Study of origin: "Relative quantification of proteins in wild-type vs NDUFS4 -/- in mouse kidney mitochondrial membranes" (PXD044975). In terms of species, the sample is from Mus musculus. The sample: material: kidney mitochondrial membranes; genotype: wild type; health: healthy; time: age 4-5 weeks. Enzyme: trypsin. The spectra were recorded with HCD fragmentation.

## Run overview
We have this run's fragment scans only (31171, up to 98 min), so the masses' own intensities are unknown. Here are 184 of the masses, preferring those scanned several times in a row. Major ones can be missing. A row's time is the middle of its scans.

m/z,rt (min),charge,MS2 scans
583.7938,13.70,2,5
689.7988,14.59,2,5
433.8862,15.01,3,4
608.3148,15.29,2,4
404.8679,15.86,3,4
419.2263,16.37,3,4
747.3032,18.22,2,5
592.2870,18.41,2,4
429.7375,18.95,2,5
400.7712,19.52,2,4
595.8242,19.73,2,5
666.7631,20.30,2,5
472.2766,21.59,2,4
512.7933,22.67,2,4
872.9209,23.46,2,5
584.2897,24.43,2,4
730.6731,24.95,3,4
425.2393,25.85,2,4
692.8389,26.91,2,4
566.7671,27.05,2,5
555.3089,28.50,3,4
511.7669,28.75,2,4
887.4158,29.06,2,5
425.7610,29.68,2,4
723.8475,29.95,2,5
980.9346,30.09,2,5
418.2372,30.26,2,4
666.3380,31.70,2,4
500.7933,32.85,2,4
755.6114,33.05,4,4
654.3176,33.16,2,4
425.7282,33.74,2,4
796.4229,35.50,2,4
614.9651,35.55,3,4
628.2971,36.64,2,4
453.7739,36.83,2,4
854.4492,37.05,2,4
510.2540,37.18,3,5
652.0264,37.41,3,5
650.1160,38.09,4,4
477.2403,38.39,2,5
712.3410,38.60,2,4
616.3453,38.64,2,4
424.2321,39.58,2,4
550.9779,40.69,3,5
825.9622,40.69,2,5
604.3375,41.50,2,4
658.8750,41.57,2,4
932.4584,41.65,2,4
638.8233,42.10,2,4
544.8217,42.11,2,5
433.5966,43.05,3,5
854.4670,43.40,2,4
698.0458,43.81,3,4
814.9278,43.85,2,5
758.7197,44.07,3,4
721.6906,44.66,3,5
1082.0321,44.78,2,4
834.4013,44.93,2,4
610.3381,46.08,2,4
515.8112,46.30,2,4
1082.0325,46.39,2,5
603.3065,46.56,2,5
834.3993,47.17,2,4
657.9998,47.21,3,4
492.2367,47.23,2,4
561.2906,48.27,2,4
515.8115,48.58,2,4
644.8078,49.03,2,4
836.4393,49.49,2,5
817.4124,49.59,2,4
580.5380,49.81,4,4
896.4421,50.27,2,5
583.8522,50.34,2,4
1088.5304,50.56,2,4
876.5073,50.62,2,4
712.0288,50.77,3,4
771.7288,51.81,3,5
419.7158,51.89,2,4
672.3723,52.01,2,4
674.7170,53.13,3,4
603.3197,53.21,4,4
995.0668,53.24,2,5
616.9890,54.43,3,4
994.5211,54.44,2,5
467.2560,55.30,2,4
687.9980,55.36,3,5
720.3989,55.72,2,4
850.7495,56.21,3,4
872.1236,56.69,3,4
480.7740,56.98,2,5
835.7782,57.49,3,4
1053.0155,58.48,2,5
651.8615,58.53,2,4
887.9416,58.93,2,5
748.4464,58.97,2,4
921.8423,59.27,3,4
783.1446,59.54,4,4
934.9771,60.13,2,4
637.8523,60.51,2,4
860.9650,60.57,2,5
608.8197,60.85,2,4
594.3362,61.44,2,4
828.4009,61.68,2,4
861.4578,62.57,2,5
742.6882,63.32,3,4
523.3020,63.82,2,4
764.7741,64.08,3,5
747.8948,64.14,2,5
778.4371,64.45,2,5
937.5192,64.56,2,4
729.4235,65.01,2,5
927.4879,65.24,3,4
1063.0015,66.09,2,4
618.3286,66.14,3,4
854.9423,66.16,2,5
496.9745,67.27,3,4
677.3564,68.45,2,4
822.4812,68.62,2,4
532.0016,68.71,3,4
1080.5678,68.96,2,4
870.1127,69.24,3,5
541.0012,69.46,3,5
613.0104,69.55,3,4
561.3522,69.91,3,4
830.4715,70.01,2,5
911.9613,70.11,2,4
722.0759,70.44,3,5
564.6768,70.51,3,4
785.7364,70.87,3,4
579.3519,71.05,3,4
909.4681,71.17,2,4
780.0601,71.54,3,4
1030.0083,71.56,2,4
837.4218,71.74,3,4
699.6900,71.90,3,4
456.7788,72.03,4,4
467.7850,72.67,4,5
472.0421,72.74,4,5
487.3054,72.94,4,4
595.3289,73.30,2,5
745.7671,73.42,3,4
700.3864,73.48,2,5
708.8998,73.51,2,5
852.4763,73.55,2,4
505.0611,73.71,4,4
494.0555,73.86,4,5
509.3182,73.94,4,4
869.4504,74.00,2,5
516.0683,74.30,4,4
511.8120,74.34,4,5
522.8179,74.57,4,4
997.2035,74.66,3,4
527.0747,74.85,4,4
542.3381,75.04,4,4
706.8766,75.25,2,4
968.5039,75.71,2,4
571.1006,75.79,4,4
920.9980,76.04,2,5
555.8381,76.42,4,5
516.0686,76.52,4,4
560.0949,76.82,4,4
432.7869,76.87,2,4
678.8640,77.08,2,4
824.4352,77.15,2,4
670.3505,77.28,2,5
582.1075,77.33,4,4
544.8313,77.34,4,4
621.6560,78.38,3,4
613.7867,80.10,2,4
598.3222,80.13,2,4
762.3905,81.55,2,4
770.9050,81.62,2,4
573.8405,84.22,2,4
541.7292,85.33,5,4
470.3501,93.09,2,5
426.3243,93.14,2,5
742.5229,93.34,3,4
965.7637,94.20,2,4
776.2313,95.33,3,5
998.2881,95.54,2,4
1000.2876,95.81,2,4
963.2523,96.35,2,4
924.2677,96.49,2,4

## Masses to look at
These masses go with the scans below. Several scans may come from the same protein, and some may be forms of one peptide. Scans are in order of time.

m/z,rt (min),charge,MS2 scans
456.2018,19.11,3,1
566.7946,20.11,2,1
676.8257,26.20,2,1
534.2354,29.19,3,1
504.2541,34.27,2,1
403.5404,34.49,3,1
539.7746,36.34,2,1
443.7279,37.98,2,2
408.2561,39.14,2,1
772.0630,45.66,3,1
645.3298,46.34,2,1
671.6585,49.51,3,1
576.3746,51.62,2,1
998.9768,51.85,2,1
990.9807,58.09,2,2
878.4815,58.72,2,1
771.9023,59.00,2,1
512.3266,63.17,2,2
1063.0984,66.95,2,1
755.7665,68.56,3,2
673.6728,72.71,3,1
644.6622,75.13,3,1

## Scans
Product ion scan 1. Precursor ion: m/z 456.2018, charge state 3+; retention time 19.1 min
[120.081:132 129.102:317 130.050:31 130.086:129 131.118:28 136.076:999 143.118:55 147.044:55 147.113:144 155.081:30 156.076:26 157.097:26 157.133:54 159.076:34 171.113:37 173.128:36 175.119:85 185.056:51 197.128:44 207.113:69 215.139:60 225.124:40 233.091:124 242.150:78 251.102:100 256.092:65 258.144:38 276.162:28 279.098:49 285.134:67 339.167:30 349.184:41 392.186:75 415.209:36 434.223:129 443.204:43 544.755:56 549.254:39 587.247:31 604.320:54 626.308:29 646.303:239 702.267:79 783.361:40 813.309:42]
Putative peptide: YDSAFHPDTGEK
How sure: 99%
Source protein: Sideroflexin-1 (Sfxn1, Q99JR1) (or a close relative)
Fragment annotation:
m/z 120.081: imm. F
m/z 129.102: y1-H2O
m/z 130.086: y1-NH3
m/z 136.076: imm. Y
m/z 147.113: y1
m/z 159.076: int(SA)
m/z 251.102: a2
m/z 258.144: y2-H2O
m/z 279.098: b2
m/z 285.134: int(FH)
m/z 392.186: y7 2+
m/z 434.223: y4
m/z 443.204: int(SAFH)
m/z 544.755: y10 2+
m/z 549.254: y5
m/z 646.303: y6
m/z 783.361: y7

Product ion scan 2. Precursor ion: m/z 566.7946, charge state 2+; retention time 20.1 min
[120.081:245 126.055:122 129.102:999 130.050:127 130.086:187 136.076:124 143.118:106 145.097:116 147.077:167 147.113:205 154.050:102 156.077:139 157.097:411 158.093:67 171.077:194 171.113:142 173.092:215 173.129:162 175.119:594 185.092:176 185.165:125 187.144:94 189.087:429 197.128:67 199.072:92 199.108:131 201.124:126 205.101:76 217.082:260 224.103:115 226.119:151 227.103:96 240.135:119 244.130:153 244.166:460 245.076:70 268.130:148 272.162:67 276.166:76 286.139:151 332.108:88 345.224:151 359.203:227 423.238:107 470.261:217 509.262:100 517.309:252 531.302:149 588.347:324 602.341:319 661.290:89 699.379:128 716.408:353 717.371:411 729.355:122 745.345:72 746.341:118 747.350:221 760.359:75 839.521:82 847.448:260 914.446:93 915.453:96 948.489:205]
Putative peptide: SPTMQAGTIAR
How sure: 99%
Source protein: Dihydrolipoyllysine-residue acetyltransferase component of pyruvate dehydrogenase complex, mitochondrial (Dlat, Q8BMF4)
Fragment annotation:
m/z 157.097: a2
m/z 158.093: y1-NH3
m/z 175.119: y1
m/z 185.092: b2
m/z 268.130: b3-H2O
m/z 272.162: int(GTI)
m/z 286.139: b3
m/z 517.309: y5
m/z 588.347: y6
m/z 699.379: y7-NH3
m/z 716.408: y7
m/z 847.448: y8
m/z 948.489: y9

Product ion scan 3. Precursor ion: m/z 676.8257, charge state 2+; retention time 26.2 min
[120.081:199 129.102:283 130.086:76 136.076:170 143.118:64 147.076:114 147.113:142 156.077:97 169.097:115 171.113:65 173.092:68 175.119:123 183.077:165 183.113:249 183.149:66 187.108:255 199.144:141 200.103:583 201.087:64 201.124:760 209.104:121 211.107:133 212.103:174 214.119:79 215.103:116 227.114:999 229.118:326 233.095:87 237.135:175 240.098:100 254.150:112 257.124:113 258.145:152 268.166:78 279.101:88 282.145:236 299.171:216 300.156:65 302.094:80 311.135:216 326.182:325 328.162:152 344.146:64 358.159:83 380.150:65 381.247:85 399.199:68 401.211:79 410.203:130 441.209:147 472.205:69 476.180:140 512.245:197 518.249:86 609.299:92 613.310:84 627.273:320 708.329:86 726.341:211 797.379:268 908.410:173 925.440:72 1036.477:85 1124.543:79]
Putative peptide: EVAQQAVDADVHA
How sure: 99%
Source protein: Methylmalonyl-CoA mutase, mitochondrial (Mmut, P16332)
Fragment annotation:
m/z 143.118: int(VA-CO)
m/z 171.113: int(VA)
m/z 187.108: int(VD-CO)
m/z 200.103: int(AQ)
m/z 201.124: a2
m/z 209.104: y2-H2O
m/z 211.107: b2-H2O
m/z 215.103: int(VD)
m/z 227.114: y2
m/z 229.118: b2
m/z 237.135: int(VH)
m/z 257.124: int(QQ)
m/z 282.145: b3-H2O
m/z 299.171: int(VAQ)
m/z 300.156: b3
m/z 326.182: y3
m/z 328.162: int(AQQ)
m/z 399.199: int(AQQA)
m/z 410.203: b4-H2O
m/z 441.209: y4
m/z 512.245: y5
m/z 518.249: y10-H2O 2+
m/z 609.299: b6-H2O
m/z 627.273: y6
m/z 708.329: y7-H2O
m/z 726.341: y7
m/z 797.379: y8
m/z 908.410: y9-NH3
m/z 925.440: y9
m/z 1036.477: y10-NH3
m/z 1124.543: y11

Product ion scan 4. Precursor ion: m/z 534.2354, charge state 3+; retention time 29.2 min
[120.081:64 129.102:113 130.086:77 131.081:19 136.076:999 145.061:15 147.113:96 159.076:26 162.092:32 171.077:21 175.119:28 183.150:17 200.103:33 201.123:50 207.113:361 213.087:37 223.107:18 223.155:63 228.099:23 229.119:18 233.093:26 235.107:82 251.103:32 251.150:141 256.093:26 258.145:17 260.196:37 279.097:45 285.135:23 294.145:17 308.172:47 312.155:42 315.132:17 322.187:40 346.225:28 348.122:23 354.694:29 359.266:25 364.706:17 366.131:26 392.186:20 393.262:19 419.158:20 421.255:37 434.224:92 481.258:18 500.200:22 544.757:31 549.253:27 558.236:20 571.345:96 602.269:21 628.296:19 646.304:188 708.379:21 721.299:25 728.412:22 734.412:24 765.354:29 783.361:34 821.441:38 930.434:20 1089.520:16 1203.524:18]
Against scan 1, this peptide measures about 234.10 Da heavier. The peaks in common include scan 1's y1, y4, y5, y6, y7, y7 2+ and y10 2+.
Putative peptide: YAYDSAFHPDTGEK
How sure: 99%
Source protein: Sideroflexin-1 (Sfxn1, Q99JR1)
Fragment annotation:
m/z 120.081: imm. F
m/z 129.102: y1-H2O
m/z 130.086: y1-NH3
m/z 131.081: int(SA-CO)
m/z 136.076: imm. Y
m/z 147.113: y1
m/z 159.076: int(SA)
m/z 207.113: a2
m/z 213.087: int(PD)
m/z 235.107: b2
m/z 251.103: int(YD-CO)
m/z 258.145: y2-H2O
m/z 279.097: int(YD)
m/z 285.135: int(FH)
m/z 348.122: int(YDS-H2O)
m/z 366.131: int(YDS)
m/z 392.186: y7 2+
m/z 434.224: y4
m/z 500.200: int(PDTGE)
m/z 544.757: y10 2+
m/z 549.253: y5
m/z 602.269: y11 2+
m/z 628.296: y6-H2O
m/z 646.304: y6
m/z 765.354: y7-H2O
m/z 783.361: y7
m/z 930.434: y8
m/z 1203.524: y11

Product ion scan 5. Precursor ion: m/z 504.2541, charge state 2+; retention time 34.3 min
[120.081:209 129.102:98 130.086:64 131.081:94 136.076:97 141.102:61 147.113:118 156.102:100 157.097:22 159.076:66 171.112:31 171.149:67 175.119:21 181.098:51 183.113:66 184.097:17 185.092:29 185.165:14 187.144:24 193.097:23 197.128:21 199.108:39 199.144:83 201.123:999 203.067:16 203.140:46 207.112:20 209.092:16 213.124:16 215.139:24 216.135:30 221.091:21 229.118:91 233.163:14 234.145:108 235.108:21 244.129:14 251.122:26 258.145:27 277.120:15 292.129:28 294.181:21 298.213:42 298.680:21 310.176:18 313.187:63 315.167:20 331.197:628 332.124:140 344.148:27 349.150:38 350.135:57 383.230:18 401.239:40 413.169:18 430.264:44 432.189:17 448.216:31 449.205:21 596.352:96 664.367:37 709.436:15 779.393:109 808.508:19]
Putative peptide: DIDSFVPSK
How sure: 99%
Source protein: Dihydrolipoyllysine-residue acetyltransferase component of pyruvate dehydrogenase complex, mitochondrial (Dlat, Q8BMF4)
Fragment annotation:
m/z 120.081: imm. F
m/z 129.102: y1-H2O
m/z 130.086: y1-NH3
m/z 147.113: y1
m/z 157.097: int(PS-CO)
m/z 185.092: int(PS)
m/z 197.128: int(VP)
m/z 201.123: a2
m/z 203.067: int(DS)
m/z 207.112: int(SF-CO)
m/z 216.135: y2-H2O
m/z 229.118: b2
m/z 234.145: y2
m/z 235.108: int(SF)
m/z 313.187: y3-H2O
m/z 331.197: y3
m/z 332.124: int(DSF-H2O)
m/z 344.148: b3
m/z 350.135: int(DSF)
m/z 413.169: b4-H2O
m/z 430.264: y4
m/z 449.205: int(DSFV)
m/z 664.367: y6
m/z 779.393: y7

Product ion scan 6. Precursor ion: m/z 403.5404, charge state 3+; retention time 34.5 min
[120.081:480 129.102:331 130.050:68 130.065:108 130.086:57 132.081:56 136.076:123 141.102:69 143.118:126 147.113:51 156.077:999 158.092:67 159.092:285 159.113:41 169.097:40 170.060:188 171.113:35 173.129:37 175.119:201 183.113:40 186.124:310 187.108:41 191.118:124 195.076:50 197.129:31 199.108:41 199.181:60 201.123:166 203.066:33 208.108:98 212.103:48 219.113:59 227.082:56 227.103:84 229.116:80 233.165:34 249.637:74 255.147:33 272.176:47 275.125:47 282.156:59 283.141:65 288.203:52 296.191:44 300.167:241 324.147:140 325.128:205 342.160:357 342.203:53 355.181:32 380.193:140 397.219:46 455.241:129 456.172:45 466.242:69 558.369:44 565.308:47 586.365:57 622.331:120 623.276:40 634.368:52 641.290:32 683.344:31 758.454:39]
Putative peptide: GKNPEDLIWH
How sure: 99%
Source protein: Methylmalonyl-CoA mutase, mitochondrial (Mmut, P16332)
Fragment annotation:
m/z 156.077: y1
m/z 159.092: imm. W
m/z 169.097: b2-NH3
m/z 186.124: b2
m/z 272.176: a3
m/z 282.156: b3-H2O
m/z 283.141: b3-NH3
m/z 300.167: b3
m/z 324.147: y2-H2O
m/z 342.160: y2
m/z 342.203: int(DLI)
m/z 380.193: b4-NH3
m/z 397.219: b4
m/z 455.241: y3
m/z 456.172: int(NPED)
m/z 623.276: b6-H2O
m/z 641.290: b6

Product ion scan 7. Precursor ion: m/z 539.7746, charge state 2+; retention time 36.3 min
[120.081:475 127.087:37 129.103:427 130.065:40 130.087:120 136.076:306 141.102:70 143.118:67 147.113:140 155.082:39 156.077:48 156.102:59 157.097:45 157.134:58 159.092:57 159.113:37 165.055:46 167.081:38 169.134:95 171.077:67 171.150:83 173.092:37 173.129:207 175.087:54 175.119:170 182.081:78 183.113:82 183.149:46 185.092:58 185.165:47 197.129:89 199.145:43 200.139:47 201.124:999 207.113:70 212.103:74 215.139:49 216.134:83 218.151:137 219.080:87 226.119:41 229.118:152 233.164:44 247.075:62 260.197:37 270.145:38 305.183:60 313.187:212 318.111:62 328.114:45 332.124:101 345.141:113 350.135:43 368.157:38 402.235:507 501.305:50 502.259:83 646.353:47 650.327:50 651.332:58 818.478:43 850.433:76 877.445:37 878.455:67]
Relative to scan 5, this peptide measures about 71.04 Da heavier. Shared peaks include that scan's b2. Shifted by that mass: that scan's y1 to 218.151 (y2 here), y2 to 305.183 (y3 here), y3 to 402.235 (y4 here), y4 to 501.305 (y5 here), y7 to 850.433 (y8 here).
Putative peptide: DIDSFVPSKA
How sure: 99%
Source protein: Dihydrolipoyllysine-residue acetyltransferase component of pyruvate dehydrogenase complex, mitochondrial (Dlat, Q8BMF4)
Fragment annotation:
m/z 120.081: imm. F
m/z 200.139: y2-H2O
m/z 201.124: a2
m/z 218.151: y2
m/z 229.118: b2
m/z 305.183: y3
m/z 313.187: int(PSK)
m/z 332.124: int(DSF-H2O)
m/z 350.135: int(DSF)
m/z 402.235: y4
m/z 501.305: y5
m/z 850.433: y8

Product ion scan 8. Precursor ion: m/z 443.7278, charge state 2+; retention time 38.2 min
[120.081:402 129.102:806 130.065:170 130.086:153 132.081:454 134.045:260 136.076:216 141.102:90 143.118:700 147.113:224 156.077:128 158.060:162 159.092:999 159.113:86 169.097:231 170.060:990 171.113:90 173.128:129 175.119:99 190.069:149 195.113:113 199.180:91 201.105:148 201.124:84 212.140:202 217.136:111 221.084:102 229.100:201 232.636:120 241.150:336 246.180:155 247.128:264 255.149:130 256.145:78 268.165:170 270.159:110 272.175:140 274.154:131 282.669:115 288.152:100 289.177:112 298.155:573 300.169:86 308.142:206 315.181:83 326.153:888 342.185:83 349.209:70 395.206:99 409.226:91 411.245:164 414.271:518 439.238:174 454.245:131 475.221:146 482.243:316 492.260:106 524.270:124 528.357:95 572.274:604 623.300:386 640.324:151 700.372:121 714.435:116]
Putative peptide: WKPPMID
How sure: 99%
Source protein: Calnexin (Canx, P35564) (or a close relative)
Fragment annotation:
m/z 134.045: y1
m/z 159.092: imm. W
m/z 247.128: y2
m/z 255.149: b4 2+
m/z 298.155: b2-NH3
m/z 315.181: b2
m/z 326.153: int(PPM)
m/z 342.185: int(PMI)
m/z 395.206: b3-NH3
m/z 439.238: int(PPMI)
m/z 454.245: int(KPPM)
m/z 475.221: y4
m/z 492.260: b4-NH3
m/z 572.274: y5
m/z 623.300: b5-NH3
m/z 640.324: b5
m/z 700.372: y6

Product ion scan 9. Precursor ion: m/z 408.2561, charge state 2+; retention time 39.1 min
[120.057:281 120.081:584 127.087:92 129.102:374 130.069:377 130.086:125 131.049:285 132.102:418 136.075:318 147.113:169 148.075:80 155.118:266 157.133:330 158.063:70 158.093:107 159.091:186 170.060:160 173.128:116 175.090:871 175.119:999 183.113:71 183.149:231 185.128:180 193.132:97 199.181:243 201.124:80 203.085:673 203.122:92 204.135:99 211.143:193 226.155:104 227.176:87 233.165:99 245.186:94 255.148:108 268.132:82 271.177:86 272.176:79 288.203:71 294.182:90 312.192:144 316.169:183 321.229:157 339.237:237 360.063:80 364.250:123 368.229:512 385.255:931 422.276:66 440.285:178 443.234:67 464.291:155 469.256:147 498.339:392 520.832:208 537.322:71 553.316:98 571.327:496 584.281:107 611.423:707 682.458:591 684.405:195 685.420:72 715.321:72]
Putative peptide: KPITMLL
How sure: 75%
Also possible: none of these 25%
Source protein: Dihydrolipoyllysine-residue acetyltransferase component of pyruvate dehydrogenase complex, mitochondrial (Dlat, Q8BMF4), if the peptide is right
Fragment annotation:
m/z 132.102: y1
m/z 226.155: b2
m/z 227.176: y2-H2O
m/z 245.186: y2
m/z 321.229: b3-H2O
m/z 339.237: b3
m/z 422.276: b4-H2O
m/z 440.285: b4
m/z 553.316: b5-H2O
m/z 571.327: b5
m/z 684.405: b6

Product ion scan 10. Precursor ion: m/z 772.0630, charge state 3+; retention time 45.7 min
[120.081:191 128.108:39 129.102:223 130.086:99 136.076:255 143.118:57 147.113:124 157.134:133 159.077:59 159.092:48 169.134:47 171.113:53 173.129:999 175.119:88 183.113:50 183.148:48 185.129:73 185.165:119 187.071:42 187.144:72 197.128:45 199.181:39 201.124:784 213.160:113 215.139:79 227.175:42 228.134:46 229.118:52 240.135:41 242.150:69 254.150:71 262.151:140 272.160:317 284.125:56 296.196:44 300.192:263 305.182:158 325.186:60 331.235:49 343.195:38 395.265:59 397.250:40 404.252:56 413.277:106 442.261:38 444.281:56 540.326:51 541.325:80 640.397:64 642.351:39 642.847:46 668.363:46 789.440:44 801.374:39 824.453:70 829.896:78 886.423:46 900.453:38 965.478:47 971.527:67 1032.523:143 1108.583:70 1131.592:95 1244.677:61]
Putative peptide: TVALGTIGESNYHFGVTYVGTK
How sure: 99%
Source protein: Mitochondrial import receptor subunit TOM40 homolog (Tomm40, Q9QYA2)
Fragment annotation:
m/z 120.081: imm. F
m/z 129.102: y1-H2O
m/z 130.086: y1-NH3
m/z 136.076: imm. Y
m/z 143.118: int(VA-CO)
m/z 147.113: y1
m/z 157.134: int(AL-CO)
m/z 159.077: int(GT)
m/z 171.113: int(VA)
m/z 173.129: a2
m/z 183.113: b2-H2O
m/z 185.129: int(AL)
m/z 187.071: int(GE)
m/z 187.144: int(TI-CO)
m/z 197.128: int(TI-H2O)
m/z 201.124: b2
m/z 215.139: int(TI)
m/z 242.150: int(ALG)
m/z 254.150: b3-H2O
m/z 272.160: b3
m/z 305.182: y3
m/z 343.195: int(ALGT)
m/z 404.252: y4
m/z 442.261: b5
m/z 668.363: y6
m/z 824.453: y8
m/z 829.896: y15 2+
m/z 965.478: y18 2+
m/z 971.527: y9
m/z 1108.583: y10

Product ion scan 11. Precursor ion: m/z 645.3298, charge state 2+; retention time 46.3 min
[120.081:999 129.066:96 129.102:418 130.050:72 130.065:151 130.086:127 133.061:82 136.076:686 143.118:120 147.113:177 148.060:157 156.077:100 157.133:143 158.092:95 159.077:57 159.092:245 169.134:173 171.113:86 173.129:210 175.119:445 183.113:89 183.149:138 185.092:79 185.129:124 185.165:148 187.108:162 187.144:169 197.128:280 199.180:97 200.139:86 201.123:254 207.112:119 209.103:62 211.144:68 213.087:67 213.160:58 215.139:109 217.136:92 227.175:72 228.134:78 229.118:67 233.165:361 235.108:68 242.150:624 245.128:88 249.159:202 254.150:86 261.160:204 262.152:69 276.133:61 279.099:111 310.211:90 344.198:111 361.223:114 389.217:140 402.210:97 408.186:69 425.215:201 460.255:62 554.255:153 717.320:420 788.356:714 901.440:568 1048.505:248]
Putative peptide: GALFLAYEYSR
How sure: 99%
Source protein: Mitochondrial ornithine transporter 1 (Slc25a15, Q9WVD5)
Fragment annotation:
m/z 120.081: imm. F
m/z 129.066: b2
m/z 136.076: imm. Y
m/z 157.133: int(AL-CO)
m/z 158.092: y1-NH3
m/z 175.119: y1
m/z 185.129: int(AL)
m/z 207.112: int(AY-CO)
m/z 233.165: int(LF-CO)
m/z 235.108: int(AY)
m/z 242.150: b3
m/z 261.160: int(LF)
m/z 262.152: y2
m/z 361.223: a4
m/z 389.217: b4
m/z 408.186: y3-NH3
m/z 425.215: y3
m/z 554.255: y4
m/z 717.320: y5
m/z 788.356: y6
m/z 901.440: y7
m/z 1048.505: y8

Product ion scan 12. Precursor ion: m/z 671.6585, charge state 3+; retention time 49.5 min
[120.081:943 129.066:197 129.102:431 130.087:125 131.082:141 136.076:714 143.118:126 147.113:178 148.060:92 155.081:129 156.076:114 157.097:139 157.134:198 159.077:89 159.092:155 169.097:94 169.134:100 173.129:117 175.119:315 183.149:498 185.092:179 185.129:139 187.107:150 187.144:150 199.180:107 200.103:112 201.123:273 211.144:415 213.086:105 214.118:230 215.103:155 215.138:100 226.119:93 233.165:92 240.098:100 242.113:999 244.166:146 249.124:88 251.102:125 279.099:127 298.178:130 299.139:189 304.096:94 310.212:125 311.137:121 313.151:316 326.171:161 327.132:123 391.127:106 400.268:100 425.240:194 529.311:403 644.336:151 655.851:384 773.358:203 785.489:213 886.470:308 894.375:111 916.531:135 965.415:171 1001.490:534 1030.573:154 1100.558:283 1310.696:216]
Putative peptide: [+42.0106]-AQASGMDPLVDIEDERPK
How sure: 99%
Source protein: Sodium-dependent neutral amino acid transporter B(0)AT3 (Slc6a18, O88576)
Fragment annotation:
m/z 129.102: y1-H2O
m/z 130.087: y1-NH3
m/z 147.113: y1
m/z 214.118: a2
m/z 242.113: b2
m/z 244.166: y2
m/z 304.096: int(GMD)
m/z 310.212: int(PLV)
m/z 313.151: b3
m/z 326.171: int(DPL)
m/z 391.127: int(SGMD)
m/z 400.268: y3
m/z 425.240: int(DPLV)
m/z 529.311: y4
m/z 644.336: y5
m/z 655.851: y11 2+
m/z 886.470: y7
m/z 1001.490: y8
m/z 1100.558: y9
m/z 1310.696: y11

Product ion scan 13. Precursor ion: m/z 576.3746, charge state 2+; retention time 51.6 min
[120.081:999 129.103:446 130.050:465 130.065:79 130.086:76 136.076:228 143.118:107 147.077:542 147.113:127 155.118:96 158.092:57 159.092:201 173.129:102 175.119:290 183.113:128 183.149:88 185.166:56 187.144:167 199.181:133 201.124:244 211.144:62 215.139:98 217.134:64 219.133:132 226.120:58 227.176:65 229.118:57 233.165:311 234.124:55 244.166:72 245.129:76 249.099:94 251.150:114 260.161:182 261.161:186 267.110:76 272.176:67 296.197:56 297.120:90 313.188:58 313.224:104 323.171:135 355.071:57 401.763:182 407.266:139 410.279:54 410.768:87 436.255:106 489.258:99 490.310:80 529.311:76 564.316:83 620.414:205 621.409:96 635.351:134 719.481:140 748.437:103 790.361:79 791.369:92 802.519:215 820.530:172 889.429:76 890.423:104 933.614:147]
Putative peptide: KLAPPLVTLLS
How sure: 99%
Source protein: AP-2 complex subunit beta (Ap2b1, Q9DBG3) (or a close relative)
Fragment annotation:
m/z 201.124: y2-H2O
m/z 219.133: y2
m/z 296.197: b3-NH3
m/z 313.224: b3
m/z 401.763: b8-H2O 2+
m/z 410.279: b4
m/z 410.768: b8 2+
m/z 620.414: b6
m/z 719.481: b7
m/z 802.519: b8-H2O
m/z 820.530: b8
m/z 933.614: b9

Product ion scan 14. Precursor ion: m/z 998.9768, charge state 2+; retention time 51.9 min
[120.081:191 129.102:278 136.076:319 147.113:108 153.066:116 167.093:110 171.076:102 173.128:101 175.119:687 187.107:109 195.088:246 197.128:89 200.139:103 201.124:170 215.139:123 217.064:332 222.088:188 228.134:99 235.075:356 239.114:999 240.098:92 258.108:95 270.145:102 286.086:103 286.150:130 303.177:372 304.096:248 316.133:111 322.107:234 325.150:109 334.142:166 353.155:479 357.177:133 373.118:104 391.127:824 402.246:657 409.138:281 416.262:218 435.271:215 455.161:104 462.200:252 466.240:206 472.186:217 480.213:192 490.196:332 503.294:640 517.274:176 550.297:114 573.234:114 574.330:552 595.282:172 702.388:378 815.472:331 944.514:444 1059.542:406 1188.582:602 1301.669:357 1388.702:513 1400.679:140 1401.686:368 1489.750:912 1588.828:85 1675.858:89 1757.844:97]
Putative peptide: SSM[+15.9949]SVTSLEDELQASIQR
How sure: 98%
Source protein: Sideroflexin-1 (Sfxn1, Q99JR1)
Fragment annotation:
m/z 173.128: int(VT-CO)
m/z 175.119: y1
m/z 187.107: int(SV)
m/z 201.124: int(VT)
m/z 217.064: int(SM[+15.9949]-H2O)
m/z 235.075: int(SM[+15.9949])
m/z 258.108: b3-CH4SO
m/z 286.150: y2-NH3
m/z 303.177: y2
m/z 304.096: b3-H2O
m/z 316.133: int(M[+15.9949]SV-H2O)
m/z 322.107: b3
m/z 334.142: int(M[+15.9949]SV)
m/z 391.127: b4-H2O
m/z 409.138: b4
m/z 416.262: y3
m/z 490.196: b5-H2O
m/z 503.294: y4
m/z 574.330: y5
m/z 702.388: y6
m/z 815.472: y7
m/z 944.514: y8
m/z 1059.542: y9
m/z 1188.582: y10
m/z 1301.669: y11
m/z 1388.702: y12
m/z 1489.750: y13
m/z 1588.828: y14
m/z 1675.858: y15

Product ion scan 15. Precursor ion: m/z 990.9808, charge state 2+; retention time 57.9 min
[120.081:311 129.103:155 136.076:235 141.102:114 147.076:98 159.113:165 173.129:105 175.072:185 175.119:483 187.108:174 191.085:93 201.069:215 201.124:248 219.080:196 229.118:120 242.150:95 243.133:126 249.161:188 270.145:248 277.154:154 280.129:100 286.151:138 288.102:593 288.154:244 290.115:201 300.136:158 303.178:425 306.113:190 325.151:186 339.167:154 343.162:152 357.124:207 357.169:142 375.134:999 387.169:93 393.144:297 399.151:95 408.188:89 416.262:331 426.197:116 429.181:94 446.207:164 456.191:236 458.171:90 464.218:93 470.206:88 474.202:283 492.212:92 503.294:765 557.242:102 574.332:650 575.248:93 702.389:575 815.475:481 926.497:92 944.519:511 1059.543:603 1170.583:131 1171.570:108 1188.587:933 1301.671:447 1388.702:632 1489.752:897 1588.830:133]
Relative to scan 14, this peptide measures about 15.99 Da lighter. The peaks in common include that scan's y7, y8, y9, y10, y11, y12, y13 and y14. Moved by the same mass: that scan's b3 to 306.113, b4 to 393.144.
Putative peptide: SSMSVTSLEDELQASIQR
How sure: 99%
Source protein: Sideroflexin-1 (Sfxn1, Q99JR1)
Fragment annotation:
m/z 147.076: a2
m/z 159.113: int(SV-CO)
m/z 173.129: int(VT-CO)
m/z 175.072: b2
m/z 175.119: y1
m/z 187.108: int(SV)
m/z 191.085: int(SM-CO)
m/z 201.069: int(SM-H2O)
m/z 201.124: int(VT)
m/z 219.080: int(SM)
m/z 242.150: int(LQ)
m/z 243.133: int(LE)
m/z 270.145: int(SVT-H2O)
m/z 286.151: y2-NH3
m/z 288.102: b3-H2O
m/z 288.154: int(SVT)
m/z 303.178: y2
m/z 306.113: b3
m/z 375.134: b4-H2O
m/z 393.144: b4
m/z 416.262: y3
m/z 464.218: a5
m/z 474.202: b5-H2O
m/z 492.212: b5
m/z 503.294: y4
m/z 574.332: y5
m/z 575.248: b6-H2O
m/z 702.389: y6
m/z 815.475: y7
m/z 944.519: y8
m/z 1059.543: y9
m/z 1170.583: y10-H2O
m/z 1171.570: y10-NH3
m/z 1188.587: y10
m/z 1301.671: y11
m/z 1388.702: y12
m/z 1489.752: y13
m/z 1588.830: y14

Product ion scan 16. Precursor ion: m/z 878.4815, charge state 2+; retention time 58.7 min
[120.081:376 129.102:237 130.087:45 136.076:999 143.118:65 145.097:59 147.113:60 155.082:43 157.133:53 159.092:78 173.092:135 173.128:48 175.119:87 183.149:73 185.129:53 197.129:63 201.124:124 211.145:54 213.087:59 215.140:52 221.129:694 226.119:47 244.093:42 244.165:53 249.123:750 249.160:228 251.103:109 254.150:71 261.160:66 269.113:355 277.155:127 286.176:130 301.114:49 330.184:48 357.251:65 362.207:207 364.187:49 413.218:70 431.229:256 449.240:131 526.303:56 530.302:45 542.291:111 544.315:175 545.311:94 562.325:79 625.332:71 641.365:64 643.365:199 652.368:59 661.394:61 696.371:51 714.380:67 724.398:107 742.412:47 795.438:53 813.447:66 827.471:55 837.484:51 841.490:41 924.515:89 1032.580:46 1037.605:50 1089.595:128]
Putative peptide: TFLSIVKNEGITALYS
How sure: 99%
Source protein: Mitochondrial ornithine transporter 1 (Slc25a15, Q9WVD5)
Fragment annotation:
m/z 120.081: imm. F
m/z 136.076: imm. Y
m/z 145.097: int(TA-CO)
m/z 155.082: int(TA-H2O)
m/z 157.133: int(AL-CO)
m/z 173.092: int(TA)
m/z 173.128: int(LS-CO)
m/z 185.129: int(AL)
m/z 197.129: int(IT-H2O)
m/z 201.124: int(LS)
m/z 215.140: int(IT)
m/z 221.129: a2
m/z 244.093: int(NE)
m/z 249.123: b2
m/z 249.160: int(LY-CO)
m/z 251.103: y2-H2O
m/z 261.160: int(FL)
m/z 269.113: y2
m/z 277.155: int(LY)
m/z 286.176: int(ITA)
m/z 301.114: int(NEG)
m/z 362.207: b3
m/z 364.187: y3-H2O
m/z 431.229: b4-H2O
m/z 449.240: b4
m/z 544.315: b5-H2O
m/z 562.325: b5
m/z 643.365: b12-H2O 2+
m/z 652.368: b12 2+
m/z 661.394: b6
m/z 724.398: y7
m/z 1032.580: b9
m/z 1089.595: b10

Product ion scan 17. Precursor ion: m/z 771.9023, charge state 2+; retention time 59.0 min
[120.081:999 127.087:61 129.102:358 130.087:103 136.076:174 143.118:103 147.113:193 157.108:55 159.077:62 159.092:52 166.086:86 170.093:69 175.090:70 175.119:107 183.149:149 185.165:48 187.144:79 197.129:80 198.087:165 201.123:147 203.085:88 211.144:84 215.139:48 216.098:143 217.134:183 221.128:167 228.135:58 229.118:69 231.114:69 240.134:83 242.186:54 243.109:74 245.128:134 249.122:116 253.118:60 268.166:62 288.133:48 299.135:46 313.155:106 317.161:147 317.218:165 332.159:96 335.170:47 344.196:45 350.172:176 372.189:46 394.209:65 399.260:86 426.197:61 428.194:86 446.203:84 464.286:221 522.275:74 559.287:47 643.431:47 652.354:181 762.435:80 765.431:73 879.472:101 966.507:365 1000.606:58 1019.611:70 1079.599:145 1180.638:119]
Putative peptide: GGTFTISNLGMFGIK
How sure: 99%
Source protein: Dihydrolipoyllysine-residue acetyltransferase component of pyruvate dehydrogenase complex, mitochondrial (Dlat, Q8BMF4)
Fragment annotation:
m/z 120.081: imm. F
m/z 129.102: y1-H2O
m/z 130.087: y1-NH3
m/z 147.113: y1
m/z 159.077: int(GT)
m/z 187.144: int(TI-CO)
m/z 197.129: int(TI-H2O)
m/z 198.087: b3-H2O
m/z 201.123: int(IS)
m/z 215.139: int(TI)
m/z 216.098: b3
m/z 221.128: int(TF-CO)
m/z 228.135: int(NL)
m/z 231.114: int(TF-H2O)
m/z 242.186: y2-H2O
m/z 249.122: int(TF)
m/z 317.218: y3
m/z 332.159: int(TFT-H2O)
m/z 350.172: int(TFT)
m/z 372.189: int(SNLG)
m/z 446.203: b5-H2O
m/z 464.286: y4
m/z 559.287: b6-H2O
m/z 652.354: y6
m/z 765.431: y7
m/z 879.472: y8
m/z 966.507: y9
m/z 1079.599: y10
m/z 1180.638: y11

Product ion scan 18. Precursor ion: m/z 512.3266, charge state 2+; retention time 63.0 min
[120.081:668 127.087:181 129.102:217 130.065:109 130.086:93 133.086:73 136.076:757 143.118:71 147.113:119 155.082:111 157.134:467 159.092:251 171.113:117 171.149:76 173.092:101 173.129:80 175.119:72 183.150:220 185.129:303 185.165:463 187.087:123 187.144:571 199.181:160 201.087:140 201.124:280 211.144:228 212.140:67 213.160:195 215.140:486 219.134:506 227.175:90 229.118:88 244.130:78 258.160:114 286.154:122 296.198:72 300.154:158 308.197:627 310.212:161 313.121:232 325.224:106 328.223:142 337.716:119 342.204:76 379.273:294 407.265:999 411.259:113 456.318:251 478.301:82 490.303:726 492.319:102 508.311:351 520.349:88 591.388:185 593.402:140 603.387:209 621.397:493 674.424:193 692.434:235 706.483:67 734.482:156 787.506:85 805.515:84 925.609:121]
Relative to scan 13, this peptide measures about 128.10 Da lighter. The peaks in common include scan 13's y2. Shifted by that mass: that scan's b3 to 185.129 (b2 here), b6 to 492.319 (b5 here), b7 to 591.388 (b6 here), b8 to 692.434 (b7 here), b9 to 805.515 (b8 here).
Putative peptide: LAPPLVTLLS
How sure: 99%
Source protein: AP-2 complex subunit beta (Ap2b1, Q9DBG3) (or a close relative)
Fragment annotation:
m/z 157.134: a2
m/z 185.129: b2
m/z 201.124: y2-H2O
m/z 219.134: y2
m/z 492.319: b5
m/z 591.388: b6
m/z 674.424: b7-H2O
m/z 692.434: b7
m/z 787.506: b8-H2O
m/z 805.515: b8

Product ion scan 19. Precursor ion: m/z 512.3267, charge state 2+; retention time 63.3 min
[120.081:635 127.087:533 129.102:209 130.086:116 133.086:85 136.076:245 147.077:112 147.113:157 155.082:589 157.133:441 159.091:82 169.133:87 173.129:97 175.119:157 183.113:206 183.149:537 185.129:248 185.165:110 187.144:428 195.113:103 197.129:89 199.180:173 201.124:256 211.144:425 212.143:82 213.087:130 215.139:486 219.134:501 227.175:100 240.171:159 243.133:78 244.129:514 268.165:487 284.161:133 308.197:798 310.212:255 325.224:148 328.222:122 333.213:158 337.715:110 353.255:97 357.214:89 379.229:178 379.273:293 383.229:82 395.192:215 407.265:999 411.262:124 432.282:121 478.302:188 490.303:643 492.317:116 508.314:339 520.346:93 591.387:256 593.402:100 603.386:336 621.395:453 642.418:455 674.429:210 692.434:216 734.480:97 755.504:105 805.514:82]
The same precursor as scan 18 and at about the same time. Recurring here: scan 18's b2, b5, b6, b7, b8 and y2.
Putative peptide: LAPPLVTLLS
How sure: 99%
Source protein: AP-2 complex subunit beta (Ap2b1, Q9DBG3) (or a close relative)
Fragment annotation:
m/z 157.133: a2
m/z 185.129: b2
m/z 201.124: y2-H2O
m/z 219.134: y2
m/z 379.229: b4
m/z 492.317: b5
m/z 591.387: b6
m/z 674.429: b7-H2O
m/z 692.434: b7
m/z 805.514: b8

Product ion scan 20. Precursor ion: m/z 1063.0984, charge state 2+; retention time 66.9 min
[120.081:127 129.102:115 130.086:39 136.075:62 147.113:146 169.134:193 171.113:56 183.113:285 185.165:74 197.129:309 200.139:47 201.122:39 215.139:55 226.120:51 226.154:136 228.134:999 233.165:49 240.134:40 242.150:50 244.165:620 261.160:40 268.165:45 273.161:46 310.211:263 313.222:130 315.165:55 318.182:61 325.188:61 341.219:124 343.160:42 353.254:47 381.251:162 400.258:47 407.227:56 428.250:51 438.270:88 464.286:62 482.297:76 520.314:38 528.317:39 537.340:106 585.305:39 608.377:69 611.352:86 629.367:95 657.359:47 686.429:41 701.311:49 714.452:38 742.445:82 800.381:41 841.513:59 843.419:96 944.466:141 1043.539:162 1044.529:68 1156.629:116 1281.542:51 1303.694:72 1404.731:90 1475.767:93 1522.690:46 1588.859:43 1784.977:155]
Putative peptide: GAVIPVLATFIVTGEEQGVPK
How sure: 99%
Source protein: Methylmalonyl-CoA mutase, mitochondrial (Mmut, P16332)
Fragment annotation:
m/z 120.081: imm. F
m/z 129.102: y1-H2O
m/z 130.086: y1-NH3
m/z 147.113: y1
m/z 169.134: int(PV-CO)
m/z 171.113: int(AV)
m/z 183.113: int(VT-H2O)
m/z 197.129: int(PV)
m/z 200.139: a3
m/z 201.122: int(VT)
m/z 226.154: y2-H2O
m/z 228.134: b3
m/z 233.165: int(FI-CO)
m/z 244.165: y2
m/z 261.160: int(FI)
m/z 310.211: int(VIP)
m/z 313.222: a4
m/z 341.219: b4
m/z 381.251: int(AVIP)
m/z 400.258: y4
m/z 438.270: b5
m/z 482.297: int(PVLAT)
m/z 528.317: y5
m/z 537.340: b6
m/z 629.367: int(PVLATF)
m/z 657.359: y6
m/z 843.419: y8
m/z 944.466: y9
m/z 1043.539: y10
m/z 1156.629: y11
m/z 1303.694: y12
m/z 1404.731: y13
m/z 1475.767: y14
m/z 1588.859: y15
m/z 1784.977: y17

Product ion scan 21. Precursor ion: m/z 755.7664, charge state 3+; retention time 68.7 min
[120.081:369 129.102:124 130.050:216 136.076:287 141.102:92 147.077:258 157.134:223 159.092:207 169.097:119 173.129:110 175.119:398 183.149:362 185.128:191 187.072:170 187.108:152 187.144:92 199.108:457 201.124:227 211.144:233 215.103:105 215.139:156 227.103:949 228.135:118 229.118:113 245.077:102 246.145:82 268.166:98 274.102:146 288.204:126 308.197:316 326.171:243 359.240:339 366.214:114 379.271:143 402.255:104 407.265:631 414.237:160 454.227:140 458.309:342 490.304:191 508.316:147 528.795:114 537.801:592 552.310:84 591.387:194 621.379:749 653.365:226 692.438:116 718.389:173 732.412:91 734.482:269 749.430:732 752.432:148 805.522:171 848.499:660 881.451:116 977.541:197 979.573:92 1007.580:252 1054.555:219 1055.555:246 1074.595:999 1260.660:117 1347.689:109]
Relative to scan 19, this peptide measures about 1241.64 Da heavier. Recurring here: scan 19's b2, b6, b7 and b8.
Putative peptide: LAPPLVTLLSGEPEVQYVALR
How sure: 99%
Source protein: AP-2 complex subunit beta (Ap2b1, Q9DBG3)
Fragment annotation:
m/z 136.076: imm. Y
m/z 141.102: int(AP-CO)
m/z 157.134: a2
m/z 169.097: int(AP)
m/z 173.129: int(VT-CO)
m/z 175.119: y1
m/z 183.149: int(PL-CO)
m/z 185.128: b2
m/z 187.072: int(GE)
m/z 187.144: int(TL-CO)
m/z 199.108: int(EP-CO)
m/z 201.124: int(VT)
m/z 211.144: int(PL)
m/z 215.139: int(TL)
m/z 227.103: int(EP)
m/z 228.135: int(VQ)
m/z 229.118: int(EV)
m/z 274.102: int(SGE)
m/z 288.204: y2
m/z 308.197: int(PPL)
m/z 326.171: int(PEV)
m/z 359.240: y3
m/z 407.265: int(PPLV)
m/z 454.227: int(PEVQ)
m/z 458.309: y4
m/z 508.316: int(PPLVT)
m/z 528.795: y9-H2O 2+
m/z 537.801: y9 2+
m/z 591.387: b6
m/z 692.438: b7
m/z 732.412: y6-NH3
m/z 749.430: y6
m/z 805.522: b8
m/z 848.499: y7
m/z 977.541: y8
m/z 1074.595: y9
m/z 1260.660: y11
m/z 1347.689: y12

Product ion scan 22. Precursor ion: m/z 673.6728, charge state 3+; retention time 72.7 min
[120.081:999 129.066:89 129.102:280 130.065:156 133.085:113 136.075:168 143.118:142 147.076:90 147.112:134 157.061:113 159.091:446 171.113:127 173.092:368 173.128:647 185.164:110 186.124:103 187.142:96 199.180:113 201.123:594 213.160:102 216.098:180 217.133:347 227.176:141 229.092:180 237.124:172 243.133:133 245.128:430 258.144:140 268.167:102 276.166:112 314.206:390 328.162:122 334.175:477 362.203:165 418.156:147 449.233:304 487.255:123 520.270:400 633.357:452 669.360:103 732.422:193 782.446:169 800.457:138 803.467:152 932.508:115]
Putative peptide: SDNTLQEWLEAVLASSQK
How sure: 99%
Source protein: Protein FAM151A (Fam151a, Q8QZW3)
Fragment annotation:
m/z 129.102: y1-H2O
m/z 147.112: y1
m/z 159.091: imm. W
m/z 173.092: y3-NH3 2+
m/z 258.144: y2-NH3
m/z 362.203: y3
m/z 418.156: b4
m/z 449.233: y4
m/z 520.270: y5
m/z 633.357: y6
m/z 732.422: y7
m/z 803.467: y8
m/z 932.508: y9

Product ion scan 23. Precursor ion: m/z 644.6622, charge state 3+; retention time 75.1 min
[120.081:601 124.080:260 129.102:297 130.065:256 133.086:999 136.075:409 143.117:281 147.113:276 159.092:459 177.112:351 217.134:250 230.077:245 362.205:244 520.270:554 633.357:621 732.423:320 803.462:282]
Against scan 22, this peptide measures about 87.03 Da lighter. Recurring here: that scan's y1, y3, y5, y6, y7 and y8.
Putative peptide: DNTLQEWLEAVLASSQK
How sure: 90%
Source protein: Protein FAM151A (Fam151a, Q8QZW3)
Fragment annotation:
m/z 129.102: y1-H2O
m/z 147.113: y1
m/z 159.092: imm. W
m/z 230.077: b2
m/z 362.205: y3
m/z 520.270: y5
m/z 633.357: y6
m/z 732.423: y7
m/z 803.462: y8

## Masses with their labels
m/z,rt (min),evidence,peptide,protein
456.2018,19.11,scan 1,YDSAFHPDTGEK,Sfxn1 (or a close relative)
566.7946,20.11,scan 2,SPTMQAGTIAR,Dlat
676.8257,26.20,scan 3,EVAQQAVDADVHA,Mmut
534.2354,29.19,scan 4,YAYDSAFHPDTGEK,Sfxn1
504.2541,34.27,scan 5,DIDSFVPSK,Dlat
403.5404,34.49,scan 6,GKNPEDLIWH,Mmut
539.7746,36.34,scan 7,DIDSFVPSKA,Dlat
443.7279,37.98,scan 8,WKPPMID,Canx (or a close relative)
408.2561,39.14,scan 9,KPITMLL (uncertain),"Dlat, if the peptide is right"
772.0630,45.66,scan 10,TVALGTIGESNYHFGVTYVGTK,Tomm40
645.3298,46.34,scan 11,GALFLAYEYSR,Slc25a15
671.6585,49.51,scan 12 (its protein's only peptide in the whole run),[+42.0106]-AQASGMDPLVDIEDERPK,Slc6a18 (rests on one peptide)
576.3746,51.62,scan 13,KLAPPLVTLLS,Ap2b1 (or a close relative)
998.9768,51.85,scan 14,SSM[+15.9949]SVTSLEDELQASIQR,Sfxn1
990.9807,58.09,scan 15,SSMSVTSLEDELQASIQR,Sfxn1
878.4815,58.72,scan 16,TFLSIVKNEGITALYS,Slc25a15
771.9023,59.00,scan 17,GGTFTISNLGMFGIK,Dlat
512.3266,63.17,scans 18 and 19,LAPPLVTLLS,Ap2b1 (or a close relative)
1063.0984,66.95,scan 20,GAVIPVLATFIVTGEEQGVPK,Mmut
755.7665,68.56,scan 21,LAPPLVTLLSGEPEVQYVALR,Ap2b1
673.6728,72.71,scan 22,SDNTLQEWLEAVLASSQK,Fam151a
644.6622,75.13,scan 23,DNTLQEWLEAVLASSQK,Fam151a

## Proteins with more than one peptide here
- Scans 1, 4, 14 and 15: 3 peptides of Sideroflexin-1 (Sfxn1, Q99JR1). These scans cover residues 73-86 and 291-308 of its 322 residues. 1 of the peptides could also come from a close relative.
- Scans 2, 5, 7 and 17: 4 peptides of Dihydrolipoyllysine-residue acetyltransferase component of pyruvate dehydrogenase complex, mitochondrial (Dlat, Q8BMF4). These scans cover residues 99-109, 383-392 and 555-569 of its 642 residues. Scan 9 may belong here too.
- Scans 3, 6 and 20: 3 peptides of Methylmalonyl-CoA mutase, mitochondrial (Mmut, P16332). These scans cover residues 51-60, 188-208 and 654-666 of its 748 residues.
- Scans 11 and 16: 2 peptides of Mitochondrial ornithine transporter 1 (Slc25a15, Q9WVD5). These scans cover residues 252-267 and 281-291 of its 301 residues.
- Scans 13, 18, 19 and 21: 3 peptides of AP-2 complex subunit beta (Ap2b1, Q9DBG3). These scans cover residues 283-304 of its 937 residues. 2 of the peptides could also come from a close relative.
- Scans 22 and 23: 2 peptides of Protein FAM151A (Fam151a, Q8QZW3). These scans cover residues 125-142 of its 608 residues.